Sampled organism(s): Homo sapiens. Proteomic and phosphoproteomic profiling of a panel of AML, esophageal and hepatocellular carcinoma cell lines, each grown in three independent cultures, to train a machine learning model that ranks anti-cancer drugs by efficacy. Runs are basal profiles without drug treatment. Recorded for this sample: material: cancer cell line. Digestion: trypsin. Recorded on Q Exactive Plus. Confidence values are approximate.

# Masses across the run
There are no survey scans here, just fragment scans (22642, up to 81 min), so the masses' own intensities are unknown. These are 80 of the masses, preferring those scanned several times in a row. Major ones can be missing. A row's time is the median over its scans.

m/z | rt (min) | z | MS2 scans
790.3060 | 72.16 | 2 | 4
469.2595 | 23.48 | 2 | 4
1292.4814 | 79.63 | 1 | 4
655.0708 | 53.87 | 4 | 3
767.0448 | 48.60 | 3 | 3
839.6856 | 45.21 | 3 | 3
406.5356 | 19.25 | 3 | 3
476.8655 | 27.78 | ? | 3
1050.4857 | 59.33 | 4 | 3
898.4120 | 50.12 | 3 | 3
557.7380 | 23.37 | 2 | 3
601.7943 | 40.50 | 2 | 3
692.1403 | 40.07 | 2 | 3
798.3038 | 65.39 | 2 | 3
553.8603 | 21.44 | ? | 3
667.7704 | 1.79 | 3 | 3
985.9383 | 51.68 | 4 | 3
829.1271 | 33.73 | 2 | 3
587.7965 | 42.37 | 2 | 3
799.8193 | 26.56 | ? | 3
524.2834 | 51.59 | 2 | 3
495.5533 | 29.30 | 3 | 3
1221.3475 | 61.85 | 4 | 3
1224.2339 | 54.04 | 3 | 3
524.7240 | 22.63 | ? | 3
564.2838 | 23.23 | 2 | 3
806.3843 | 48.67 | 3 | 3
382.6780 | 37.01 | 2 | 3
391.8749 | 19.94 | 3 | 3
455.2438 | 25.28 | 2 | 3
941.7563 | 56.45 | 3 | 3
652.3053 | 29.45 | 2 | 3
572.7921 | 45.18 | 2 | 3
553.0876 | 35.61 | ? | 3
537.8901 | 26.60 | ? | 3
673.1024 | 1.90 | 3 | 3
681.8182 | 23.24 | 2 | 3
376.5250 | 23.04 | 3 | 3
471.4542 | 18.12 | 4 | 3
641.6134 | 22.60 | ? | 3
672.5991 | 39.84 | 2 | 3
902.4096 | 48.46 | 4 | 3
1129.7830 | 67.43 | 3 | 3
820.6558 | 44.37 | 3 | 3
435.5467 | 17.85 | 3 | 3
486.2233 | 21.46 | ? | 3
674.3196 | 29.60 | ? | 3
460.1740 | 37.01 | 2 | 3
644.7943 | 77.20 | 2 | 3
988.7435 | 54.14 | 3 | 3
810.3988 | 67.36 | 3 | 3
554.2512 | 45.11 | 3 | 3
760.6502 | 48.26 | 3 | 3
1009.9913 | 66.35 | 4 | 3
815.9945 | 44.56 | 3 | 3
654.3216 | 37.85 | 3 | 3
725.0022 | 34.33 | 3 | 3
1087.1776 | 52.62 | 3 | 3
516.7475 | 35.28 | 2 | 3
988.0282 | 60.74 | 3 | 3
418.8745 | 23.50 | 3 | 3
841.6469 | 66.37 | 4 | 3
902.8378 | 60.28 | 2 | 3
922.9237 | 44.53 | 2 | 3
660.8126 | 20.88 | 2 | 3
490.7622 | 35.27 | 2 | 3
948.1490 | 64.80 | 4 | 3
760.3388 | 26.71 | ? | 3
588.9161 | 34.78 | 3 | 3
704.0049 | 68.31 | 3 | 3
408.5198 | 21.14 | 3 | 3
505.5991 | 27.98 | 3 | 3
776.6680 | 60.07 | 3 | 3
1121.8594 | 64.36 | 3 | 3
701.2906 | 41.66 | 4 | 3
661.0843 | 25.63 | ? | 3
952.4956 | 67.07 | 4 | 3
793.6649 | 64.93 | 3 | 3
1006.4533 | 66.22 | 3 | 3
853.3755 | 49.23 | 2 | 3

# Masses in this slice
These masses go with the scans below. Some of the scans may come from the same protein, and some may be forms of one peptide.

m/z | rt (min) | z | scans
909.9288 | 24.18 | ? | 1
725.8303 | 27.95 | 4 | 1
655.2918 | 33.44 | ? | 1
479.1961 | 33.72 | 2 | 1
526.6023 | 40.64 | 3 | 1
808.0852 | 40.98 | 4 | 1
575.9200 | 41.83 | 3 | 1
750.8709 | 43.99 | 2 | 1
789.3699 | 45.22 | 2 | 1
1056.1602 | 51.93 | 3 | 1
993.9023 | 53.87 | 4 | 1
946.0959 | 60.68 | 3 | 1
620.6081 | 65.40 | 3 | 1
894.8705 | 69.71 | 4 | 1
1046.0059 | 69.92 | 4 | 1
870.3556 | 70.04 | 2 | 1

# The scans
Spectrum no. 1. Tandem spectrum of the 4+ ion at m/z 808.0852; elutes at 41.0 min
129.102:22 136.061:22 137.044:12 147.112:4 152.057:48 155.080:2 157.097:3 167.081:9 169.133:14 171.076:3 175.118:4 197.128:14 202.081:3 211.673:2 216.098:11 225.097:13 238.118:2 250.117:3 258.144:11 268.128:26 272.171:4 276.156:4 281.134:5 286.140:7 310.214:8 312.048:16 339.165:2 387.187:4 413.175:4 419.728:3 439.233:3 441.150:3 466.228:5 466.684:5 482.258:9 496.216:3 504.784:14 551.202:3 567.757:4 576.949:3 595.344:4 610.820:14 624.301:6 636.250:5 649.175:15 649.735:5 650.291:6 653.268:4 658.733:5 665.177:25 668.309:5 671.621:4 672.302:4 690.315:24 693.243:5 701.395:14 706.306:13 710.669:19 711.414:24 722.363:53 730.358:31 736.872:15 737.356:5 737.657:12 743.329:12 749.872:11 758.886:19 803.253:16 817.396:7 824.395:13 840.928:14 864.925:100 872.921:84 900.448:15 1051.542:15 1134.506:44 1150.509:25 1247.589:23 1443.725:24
Leading candidate: SHM(+15.99)S(+79.97)GS(+79.97)PGPGGSNTAPSTPVIGGSDKPGMEEK [60%]; SHM(+15.99)SGS(+79.97)PGPGGS(+79.97)NTAPSTPVIGGSDKPGMEEK [10%]; SHM(+15.99)S(+79.97)GSPGPGGS(+79.97)NTAPSTPVIGGSDKPGMEEK [5%]
The peaks do not settle the modification site.
Interpreted peaks, taking the likeliest candidate: 129.102 = y1-H2O | 147.112 = y1 | 202.081 = internal GGS | 225.097 = b2 | 258.144 = y2-H2O | 268.128 = internal PST-H2O | 276.156 = y2 | 286.140 = internal PST | 310.214 = internal PVI | 387.187 = y3-H2O | 413.175 = internal PGGSN | 441.150 = b4-H3PO4 | 482.258 = internal PSTPV | 567.757 = y11 2+ | 576.949 = y17 3+ | 595.344 = internal PSTPVI | 624.301 = y12 2+ | 665.177 = b6-H3PO4 | 672.302 = y6-H2O | 690.315 = y6 | 722.363 = y14 2+ | 864.925 = y17 2+ | 900.448 = y18 2+ | 1134.506 = y11 | 1247.589 = y12 | 1443.725 = y14

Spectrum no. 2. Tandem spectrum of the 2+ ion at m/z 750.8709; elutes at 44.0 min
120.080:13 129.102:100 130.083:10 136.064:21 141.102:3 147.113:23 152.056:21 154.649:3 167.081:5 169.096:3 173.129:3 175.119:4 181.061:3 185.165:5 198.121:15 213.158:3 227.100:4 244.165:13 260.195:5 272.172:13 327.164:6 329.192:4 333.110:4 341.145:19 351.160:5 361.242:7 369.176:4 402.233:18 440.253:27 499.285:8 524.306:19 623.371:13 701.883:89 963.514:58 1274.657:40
Leading candidate: KS(+79.97)ELPQDVYTIK [99%]
Interpreted peaks: 129.102 = y1-H2O | 147.113 = y1 | 198.121 = b2-H3PO4 | 260.195 = y2 | 327.164 = b3-H3PO4 | 341.145 = internal PQD | 361.242 = y3 | 440.253 = b4-H3PO4 | 524.306 = y4 | 623.371 = y5 | 701.883 = prec-H3PO4 2+ | 963.514 = y8 | 1274.657 = y11-H3PO4

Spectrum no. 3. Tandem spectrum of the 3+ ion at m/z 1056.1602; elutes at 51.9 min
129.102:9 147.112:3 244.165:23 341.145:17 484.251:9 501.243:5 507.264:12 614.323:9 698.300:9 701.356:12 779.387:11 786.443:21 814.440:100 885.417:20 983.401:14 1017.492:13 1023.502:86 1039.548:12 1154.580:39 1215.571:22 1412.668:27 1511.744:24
Leading candidate: RSQELSLPQDLEDTQLSDKGC(+57.02)LAGGGS(+79.97)PK [90%]
Interpreted peaks: 129.102 = y1-H2O | 147.112 = y1 | 244.165 = y2 | 341.145 = internal PQD | 484.251 = y6-H3PO4 | 501.243 = b4 | 507.264 = y11-H3PO4 2+ | 614.323 = b5 | 698.300 = internal PQDLED | 701.356 = b6 | 779.387 = y16-H3PO4 2+ | 786.443 = a7 | 814.440 = b7 | 885.417 = y10-H3PO4 | 983.401 = y10 | 1023.502 = prec-H3PO4 3+ | 1039.548 = b9 | 1154.580 = b10 | 1215.571 = y13-H3PO4 | 1511.744 = b13

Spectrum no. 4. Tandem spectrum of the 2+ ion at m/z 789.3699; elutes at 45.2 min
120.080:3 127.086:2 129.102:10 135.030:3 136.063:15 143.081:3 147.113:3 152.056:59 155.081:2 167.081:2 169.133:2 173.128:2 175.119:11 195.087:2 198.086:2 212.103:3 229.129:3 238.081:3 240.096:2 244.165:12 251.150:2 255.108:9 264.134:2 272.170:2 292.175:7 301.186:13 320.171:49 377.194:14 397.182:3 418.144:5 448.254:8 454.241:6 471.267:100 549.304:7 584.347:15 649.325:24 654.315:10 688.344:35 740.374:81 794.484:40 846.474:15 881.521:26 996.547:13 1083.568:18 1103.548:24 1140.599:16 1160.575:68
Leading candidate: AAS(+79.97)QGSDSPLLPAQR [99%]
Interpreted peaks: 143.081 = b2 | 175.119 = y1 | 212.103 = b3-H3PO4 | 397.182 = b5-H3PO4 | 454.241 = y4-NH3 | 471.267 = y4 | 584.347 = y5 | 740.374 = prec-H3PO4 2+ | 794.484 = y7 | 881.521 = y8 | 996.547 = y9 | 1083.568 = y10 | 1140.599 = y11

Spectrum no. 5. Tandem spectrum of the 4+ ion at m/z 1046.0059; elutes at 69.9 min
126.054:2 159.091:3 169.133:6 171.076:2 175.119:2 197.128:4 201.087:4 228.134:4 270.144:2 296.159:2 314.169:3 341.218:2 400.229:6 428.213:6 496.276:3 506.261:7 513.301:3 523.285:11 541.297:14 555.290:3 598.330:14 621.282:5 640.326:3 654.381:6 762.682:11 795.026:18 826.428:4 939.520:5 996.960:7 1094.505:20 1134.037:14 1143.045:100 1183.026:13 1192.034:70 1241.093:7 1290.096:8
Leading candidate: EALNIIGDISTSTVSTPVPPPVDDTWLQSASSHS(+79.97)PTPQR [50%]; EALNIIGDISTSTVSTPVPPPVDDTWLQSASS(+79.97)HSPTPQR [15%]; EALNIIGDISTSTVSTPVPPPVDDTWLQSAS(+79.97)SHSPTPQR [10%]; EALNIIGDISTSTVSTPVPPPVDDTWLQS(+79.97)ASSHSPTPQR [10%]
The peaks do not settle the modification site.
Interpreted peaks, taking the likeliest candidate: 159.091 = imm W | 169.133 = internal PV-CO | 175.119 = y1 | 197.128 = internal PV | 201.087 = b2 | 228.134 = internal LN | 296.159 = b3-H2O | 314.169 = b3 | 341.218 = internal LNI | 400.229 = y3 | 428.213 = b4 | 506.261 = internal PPPVD | 513.301 = a5 | 523.285 = b5-H2O | 541.297 = b5 | 598.330 = y5 | 621.282 = internal PPPVDD | 654.381 = b6 | 762.682 = y20 3+ | 795.026 = y21 3+ | 826.428 = b8 | 939.520 = b9 | 1143.045 = y21-H3PO4 2+ | 1183.026 = y21-H2O 2+ | 1192.034 = y21 2+ | 1290.096 = y23 2+

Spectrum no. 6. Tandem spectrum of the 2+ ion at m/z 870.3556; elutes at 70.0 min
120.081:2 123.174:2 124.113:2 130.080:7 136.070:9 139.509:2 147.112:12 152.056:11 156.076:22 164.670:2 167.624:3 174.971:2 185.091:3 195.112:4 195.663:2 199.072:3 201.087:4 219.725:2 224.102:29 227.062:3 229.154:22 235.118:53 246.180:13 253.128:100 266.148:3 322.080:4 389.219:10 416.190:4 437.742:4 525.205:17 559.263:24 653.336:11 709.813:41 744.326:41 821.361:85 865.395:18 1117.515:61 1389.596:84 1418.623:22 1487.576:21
Leading candidate: GPS(+79.97)WDPFRDWYPH [99%]
Interpreted peaks: 120.081 = imm F | 156.076 = y1 | 224.102 = b3-H3PO4 | 235.118 = y2-H2O | 253.128 = y2 | 322.080 = b3 | 416.190 = y3 | 525.205 = b5-H3PO4 | 559.263 = y8 2+ | 709.813 = y10 2+ | 744.326 = y11-H3PO4 2+ | 821.361 = prec-H3PO4 2+ | 865.395 = internal PFRDWY | 1117.515 = y8 | 1389.596 = b11-H3PO4 | 1418.623 = y10 | 1487.576 = b11

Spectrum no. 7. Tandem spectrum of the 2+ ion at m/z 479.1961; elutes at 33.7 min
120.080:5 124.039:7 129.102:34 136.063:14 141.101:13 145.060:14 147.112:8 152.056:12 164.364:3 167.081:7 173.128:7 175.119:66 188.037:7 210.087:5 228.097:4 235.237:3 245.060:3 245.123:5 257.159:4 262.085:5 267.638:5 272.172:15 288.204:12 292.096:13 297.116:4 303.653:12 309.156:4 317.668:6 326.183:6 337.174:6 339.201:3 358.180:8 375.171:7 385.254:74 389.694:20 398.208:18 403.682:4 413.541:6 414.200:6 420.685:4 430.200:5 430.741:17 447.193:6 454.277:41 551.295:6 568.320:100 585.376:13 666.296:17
Leading candidate: SGM(+15.99)NS(+79.97)PLR [99%]
Interpreted peaks: 145.060 = b2 | 175.119 = y1 | 228.097 = b3-CH4SO | 262.085 = internal M(+15.99)N | 288.204 = y2 | 292.096 = b3 | 358.180 = y6-H3PO4 2+ | 385.254 = y3 | 447.193 = prec-CH4SO 2+ | 454.277 = y4-H3PO4 | 568.320 = y5-H3PO4 | 666.296 = y5

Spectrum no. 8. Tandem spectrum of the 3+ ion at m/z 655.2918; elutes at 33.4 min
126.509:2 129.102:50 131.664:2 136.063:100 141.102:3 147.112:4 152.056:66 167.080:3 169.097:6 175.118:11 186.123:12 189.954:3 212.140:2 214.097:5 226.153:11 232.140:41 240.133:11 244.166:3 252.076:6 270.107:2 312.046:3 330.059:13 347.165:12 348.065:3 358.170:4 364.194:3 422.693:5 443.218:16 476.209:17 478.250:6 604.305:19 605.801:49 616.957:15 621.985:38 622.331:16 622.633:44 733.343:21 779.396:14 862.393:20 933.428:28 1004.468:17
Leading candidate: KGSITEYT(+79.97)AAEEKEDGR [35%]; KGSITEY(+79.97)TAAEEKEDGR [30%]; KGS(+79.97)ITEYTAAEEKEDGR [25%]; KGSIT(+79.97)EYTAAEEKEDGR [10%]
The peaks do not settle the modification site.
Interpreted peaks, taking the likeliest candidate: 169.097 = b2-NH3 | 175.118 = y1 | 186.123 = b2 | 232.140 = y2 | 347.165 = y3 | 358.170 = y6-H2O 2+ | 422.693 = y7-H2O 2+ | 476.209 = y4 | 604.305 = y5 | 622.633 = prec-H3PO4 3+ | 733.343 = y6 | 779.396 = b7 | 862.393 = y7 | 933.428 = y8 | 1004.468 = y9

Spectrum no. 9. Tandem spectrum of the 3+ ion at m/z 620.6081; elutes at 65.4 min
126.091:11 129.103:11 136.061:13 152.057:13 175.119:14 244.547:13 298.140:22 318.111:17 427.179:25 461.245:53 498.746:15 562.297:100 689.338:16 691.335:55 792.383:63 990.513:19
Leading candidate: S(+79.97)LDEIAMDLTETGTQR [90%]
Interpreted peaks: 175.119 = y1 | 298.140 = b3-H3PO4 | 318.111 = internal AMD | 427.179 = b4-H3PO4 | 461.245 = y4 | 562.297 = y5 | 691.335 = y6 | 792.383 = y7

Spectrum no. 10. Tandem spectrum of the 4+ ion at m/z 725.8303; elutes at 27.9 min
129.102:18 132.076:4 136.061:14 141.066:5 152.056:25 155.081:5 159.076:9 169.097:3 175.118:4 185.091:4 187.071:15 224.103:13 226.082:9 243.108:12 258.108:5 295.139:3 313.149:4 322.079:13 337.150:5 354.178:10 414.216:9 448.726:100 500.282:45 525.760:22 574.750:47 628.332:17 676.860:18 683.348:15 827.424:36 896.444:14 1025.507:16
Leading candidate: no peptide assigned

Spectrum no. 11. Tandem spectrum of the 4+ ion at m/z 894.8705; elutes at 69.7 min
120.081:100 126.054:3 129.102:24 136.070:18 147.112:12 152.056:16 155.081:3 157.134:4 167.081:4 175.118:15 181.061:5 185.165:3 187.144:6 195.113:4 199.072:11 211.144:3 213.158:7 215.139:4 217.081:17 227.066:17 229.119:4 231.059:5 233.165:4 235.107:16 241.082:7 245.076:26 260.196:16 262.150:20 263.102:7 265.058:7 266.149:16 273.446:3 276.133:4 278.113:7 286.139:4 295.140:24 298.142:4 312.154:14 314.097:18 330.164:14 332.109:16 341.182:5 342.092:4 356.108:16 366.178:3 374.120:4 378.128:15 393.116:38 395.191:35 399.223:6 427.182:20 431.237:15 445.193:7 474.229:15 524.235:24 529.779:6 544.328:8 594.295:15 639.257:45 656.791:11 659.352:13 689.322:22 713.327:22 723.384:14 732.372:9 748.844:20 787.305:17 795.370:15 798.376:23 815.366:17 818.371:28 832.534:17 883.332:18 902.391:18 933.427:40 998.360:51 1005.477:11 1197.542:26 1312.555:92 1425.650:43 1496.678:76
Leading candidate: S(+79.97)PQPPAEEDEDDFDDTLVAIDTYNC(+57.02)DLHFK [90%]
Interpreted peaks: 120.081 = imm F | 129.102 = y1-H2O | 147.112 = y1 | 167.081 = b2-H3PO4 | 185.165 = internal LV-CO | 187.144 = internal TL-CO | 195.113 = internal PP | 199.072 = internal DT-H2O | 213.158 = internal LV | 215.139 = internal TL | 217.081 = internal DT | 227.066 = internal ED-H2O | 229.119 = internal ID | 231.059 = internal DD | 235.107 = internal DF-CO | 245.076 = internal ED | 263.102 = internal DF | 265.058 = b2 | 266.149 = internal PPA | 278.113 = internal YN | 295.140 = b3-H3PO4 | 298.142 = internal PAE | 312.154 = internal DTL-H2O | 314.097 = internal DDT-H2O | 330.164 = internal DTL | 332.109 = internal DDT | 356.108 = internal EED-H2O | 366.178 = internal DLH | 374.120 = internal EED | 378.128 = internal DDF | 393.116 = b3 | 395.191 = internal PPAE | 399.223 = internal VAID | 427.182 = internal PAEE | 431.237 = y3 | 445.193 = internal DDTL | 524.235 = internal PPAEE | 544.328 = y4 | 639.257 = internal PPAEED | 656.791 = y10 2+ | 659.352 = y5 | 689.322 = b7-H3PO4 | 713.327 = y11 2+ | 748.844 = y12 2+ | 787.305 = b7 | 798.376 = y13 2+ | 818.371 = b8-H3PO4 | 933.427 = y7 | 1197.542 = y9 | 1312.555 = y10 | 1425.650 = y11 | 1496.678 = y12

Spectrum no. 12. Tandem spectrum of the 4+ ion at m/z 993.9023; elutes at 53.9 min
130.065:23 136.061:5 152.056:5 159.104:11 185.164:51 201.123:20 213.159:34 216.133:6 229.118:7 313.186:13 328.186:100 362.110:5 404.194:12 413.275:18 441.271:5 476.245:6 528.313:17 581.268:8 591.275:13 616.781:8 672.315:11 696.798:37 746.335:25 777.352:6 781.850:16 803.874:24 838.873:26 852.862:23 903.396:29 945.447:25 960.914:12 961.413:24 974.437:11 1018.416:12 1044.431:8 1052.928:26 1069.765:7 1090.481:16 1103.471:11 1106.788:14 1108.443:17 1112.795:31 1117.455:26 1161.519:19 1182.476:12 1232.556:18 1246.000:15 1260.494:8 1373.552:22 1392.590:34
Leading candidate: VLDIPS(+79.97)KYDWSGAEES(+79.97)DDENAVC(+57.02)AAQNC(+57.02)QRPC(+57.02)K [35%]; VLDIPSKY(+79.97)DWSGAEES(+79.97)DDENAVC(+57.02)AAQNC(+57.02)QRPC(+57.02)K [30%]; VLDIPSKYDWS(+79.97)GAEES(+79.97)DDENAVC(+57.02)AAQNC(+57.02)QRPC(+57.02)K [30%]
The peaks do not settle the modification site.
Interpreted peaks, taking the likeliest candidate: 185.164 = a2 | 201.123 = internal LD-CO | 213.159 = b2 | 229.118 = internal LD | 328.186 = b3 | 404.194 = y3 | 413.275 = a4 | 441.271 = b4 | 581.268 = y9 2+ | 616.781 = y10 2+ | 696.798 = y11 2+ | 746.335 = y12 2+ | 781.850 = y13 2+ | 838.873 = y14 2+ | 903.396 = y15 2+ | 960.914 = y16 2+ | 961.413 = y16 2+ iso1 | 1018.416 = y17 2+ | 1052.928 = y18-H3PO4 2+ | 1090.481 = y8 | 1117.455 = y19-H3PO4 2+ | 1161.519 = y9 | 1232.556 = y10 | 1246.000 = y22-H3PO4 2+ | 1392.590 = y11

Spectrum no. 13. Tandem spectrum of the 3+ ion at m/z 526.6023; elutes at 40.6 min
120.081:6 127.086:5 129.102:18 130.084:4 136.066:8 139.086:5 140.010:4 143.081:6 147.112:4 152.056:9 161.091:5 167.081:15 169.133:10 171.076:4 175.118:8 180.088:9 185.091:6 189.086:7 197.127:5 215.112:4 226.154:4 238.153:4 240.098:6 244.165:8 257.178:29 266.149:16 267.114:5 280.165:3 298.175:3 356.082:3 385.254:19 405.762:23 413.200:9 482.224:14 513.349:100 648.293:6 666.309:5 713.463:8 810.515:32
Leading candidate: STS(+79.97)PVTDPSIPIRK [75%]; S(+79.97)TSPVTDPSIPIRK [5%]; ST(+79.97)SPVTDPSIPIRK [5%]
The peaks do not settle the modification site.
Interpreted peaks, taking the likeliest candidate: 129.102 = y1-H2O | 130.084 = y1-NH3 | 147.112 = y1 | 161.091 = a2 | 167.081 = internal PS-H2O | 169.133 = internal PV-CO | 171.076 = b2-H2O | 185.091 = internal PS | 189.086 = b2 | 197.127 = internal PV | 257.178 = y4 2+ | 280.165 = internal PVT-H2O | 298.175 = internal PVT | 356.082 = b3 | 405.762 = y7 2+ | 413.200 = internal PVTD | 513.349 = y4 | 713.463 = y6 | 810.515 = y7

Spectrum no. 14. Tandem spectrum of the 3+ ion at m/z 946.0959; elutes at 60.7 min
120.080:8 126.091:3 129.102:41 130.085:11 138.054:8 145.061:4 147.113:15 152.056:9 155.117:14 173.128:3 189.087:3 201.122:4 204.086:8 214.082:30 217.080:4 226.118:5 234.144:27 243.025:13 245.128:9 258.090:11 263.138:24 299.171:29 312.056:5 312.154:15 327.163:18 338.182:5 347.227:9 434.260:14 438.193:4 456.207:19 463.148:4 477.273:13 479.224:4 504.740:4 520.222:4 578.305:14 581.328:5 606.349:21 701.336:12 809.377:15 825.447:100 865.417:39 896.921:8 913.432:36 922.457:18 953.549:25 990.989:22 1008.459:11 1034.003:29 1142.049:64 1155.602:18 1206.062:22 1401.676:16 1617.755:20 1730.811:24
Leading candidate: SGS(+79.97)LESQSHLLSEMDSDKPFFSLSK [95%]
Interpreted peaks: 120.080 = imm F | 129.102 = y1-H2O | 130.085 = y1-NH3 | 145.061 = b2 | 147.113 = y1 | 173.128 = internal LS-CO | 189.087 = internal ES-CO | 201.122 = internal LS | 214.082 = b3-H3PO4 | 217.080 = internal ES | 234.144 = y2 | 245.128 = internal PF | 312.056 = b3 | 327.163 = b4-H3PO4 | 338.182 = internal SHL | 347.227 = y3 | 434.260 = y4 | 456.207 = b5-H3PO4 | 463.148 = internal SEMD | 477.273 = y8 2+ | 504.740 = b10-H3PO4 2+ | 578.305 = y10 2+ | 581.328 = y5 | 701.336 = y12 2+ | 809.377 = y14 2+ | 825.447 = y7 | 913.432 = prec-H3PO4 3+ | 922.457 = y16 2+ | 953.549 = y8 | 990.989 = y17 2+ | 1008.459 = b10-H3PO4 | 1142.049 = y20 2+ | 1155.602 = y10 | 1401.676 = y12 | 1617.755 = y14 | 1730.811 = y15

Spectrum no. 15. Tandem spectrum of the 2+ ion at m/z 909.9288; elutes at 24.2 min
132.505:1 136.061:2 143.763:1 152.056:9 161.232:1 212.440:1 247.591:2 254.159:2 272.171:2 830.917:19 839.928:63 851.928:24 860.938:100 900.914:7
Leading candidate: RPAEATSSPTS(+79.97)PERPR [25%]; RPAEATSS(+79.97)PTSPERPR [20%]; RPAEATS(+79.97)SPTSPERPR [5%]
The peaks do not settle the modification site.
Interpreted peaks, taking the likeliest candidate: 254.159 = b2 | 272.171 = y2 | 860.938 = prec-H3PO4 2+ | 900.914 = prec-H2O 2+

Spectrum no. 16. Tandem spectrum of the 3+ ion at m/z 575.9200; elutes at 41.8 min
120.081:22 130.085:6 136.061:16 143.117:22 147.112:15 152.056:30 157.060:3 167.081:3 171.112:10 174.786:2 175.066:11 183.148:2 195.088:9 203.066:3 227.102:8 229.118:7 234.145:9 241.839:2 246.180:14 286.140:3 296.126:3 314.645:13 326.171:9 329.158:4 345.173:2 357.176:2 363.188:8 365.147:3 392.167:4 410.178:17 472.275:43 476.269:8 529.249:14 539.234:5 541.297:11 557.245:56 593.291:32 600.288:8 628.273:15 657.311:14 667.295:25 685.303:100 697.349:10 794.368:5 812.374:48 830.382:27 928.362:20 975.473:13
Leading candidate: HGGTGFAGIDSSS(+79.97)PEVK [75%]; HGGTGFAGIDS(+79.97)SSPEVK [15%]; HGGTGFAGIDSS(+79.97)SPEVK [10%]
The peaks do not settle the modification site.
Interpreted peaks, taking the likeliest candidate: 120.081 = imm F | 130.085 = y1-NH3 | 143.117 = internal GI-CO | 147.112 = y1 | 171.112 = internal GI | 195.088 = b2 | 203.066 = internal DS | 227.102 = internal PE | 229.118 = internal ID | 246.180 = y2 | 286.140 = internal GID | 314.645 = b7 2+ | 326.171 = internal PEV | 357.176 = internal AGID | 392.167 = b5-H2O | 410.178 = b5 | 472.275 = y4 | 529.249 = a6 | 539.234 = b6-H2O | 541.297 = y5-H3PO4 | 557.245 = b6 | 657.311 = a8 | 667.295 = b8-H2O | 685.303 = b8 | 830.382 = y8-H3PO4 | 928.362 = y8

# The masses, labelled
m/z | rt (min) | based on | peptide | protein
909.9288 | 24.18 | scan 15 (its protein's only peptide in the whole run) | RPAEATSSPTS(+79.97)PERPR (only a guess) | MMTAG2, if the peptide is right (rests on one peptide)
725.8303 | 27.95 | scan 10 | unassigned | -
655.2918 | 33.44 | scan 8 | KGSITEYT(+79.97)AAEEKEDGR (site uncertain) | BNIP2
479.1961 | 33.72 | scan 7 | SGM(+15.99)NS(+79.97)PLR | ZNF148
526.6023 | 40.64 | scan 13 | STS(+79.97)PVTDPSIPIRK (site uncertain) | ELF4
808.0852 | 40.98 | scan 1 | SHM(+15.99)S(+79.97)GS(+79.97)PGPGGSNTAPSTPVIGGSDKPGMEEK (uncertain) | ESYT2, if the peptide is right
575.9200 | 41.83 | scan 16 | HGGTGFAGIDSSS(+79.97)PEVK (site uncertain) | PCBP1
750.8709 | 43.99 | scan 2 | KS(+79.97)ELPQDVYTIK | PPP2R5D
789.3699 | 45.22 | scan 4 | AAS(+79.97)QGSDSPLLPAQR | SH3PXD2A
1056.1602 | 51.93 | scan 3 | RSQELSLPQDLEDTQLSDKGC(+57.02)LAGGGS(+79.97)PK | CARD9
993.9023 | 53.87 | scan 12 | VLDIPS(+79.97)KYDWSGAEES(+79.97)DDENAVC(+57.02)AAQNC(+57.02)QRPC(+57.02)K (site uncertain) | KDM5A
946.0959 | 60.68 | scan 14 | SGS(+79.97)LESQSHLLSEMDSDKPFFSLSK | FRMD4B
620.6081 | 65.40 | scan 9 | S(+79.97)LDEIAMDLTETGTQR | FRMD4B
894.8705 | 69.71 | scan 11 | S(+79.97)PQPPAEEDEDDFDDTLVAIDTYNC(+57.02)DLHFK | HNRNPUL1
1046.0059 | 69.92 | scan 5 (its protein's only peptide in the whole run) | EALNIIGDISTSTVSTPVPPPVDDTWLQSASSHS(+79.97)PTPQR (site uncertain) | DNM2 (rests on one peptide)
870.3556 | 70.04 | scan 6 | GPS(+79.97)WDPFRDWYPH | HSPB1

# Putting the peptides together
- Scans 9 and 14: 2 peptides of FERM domain-containing protein 4B (FRMD4B, Q9Y2L6). These scans cover residues 372-387 and 692-716 of its 1034 residues.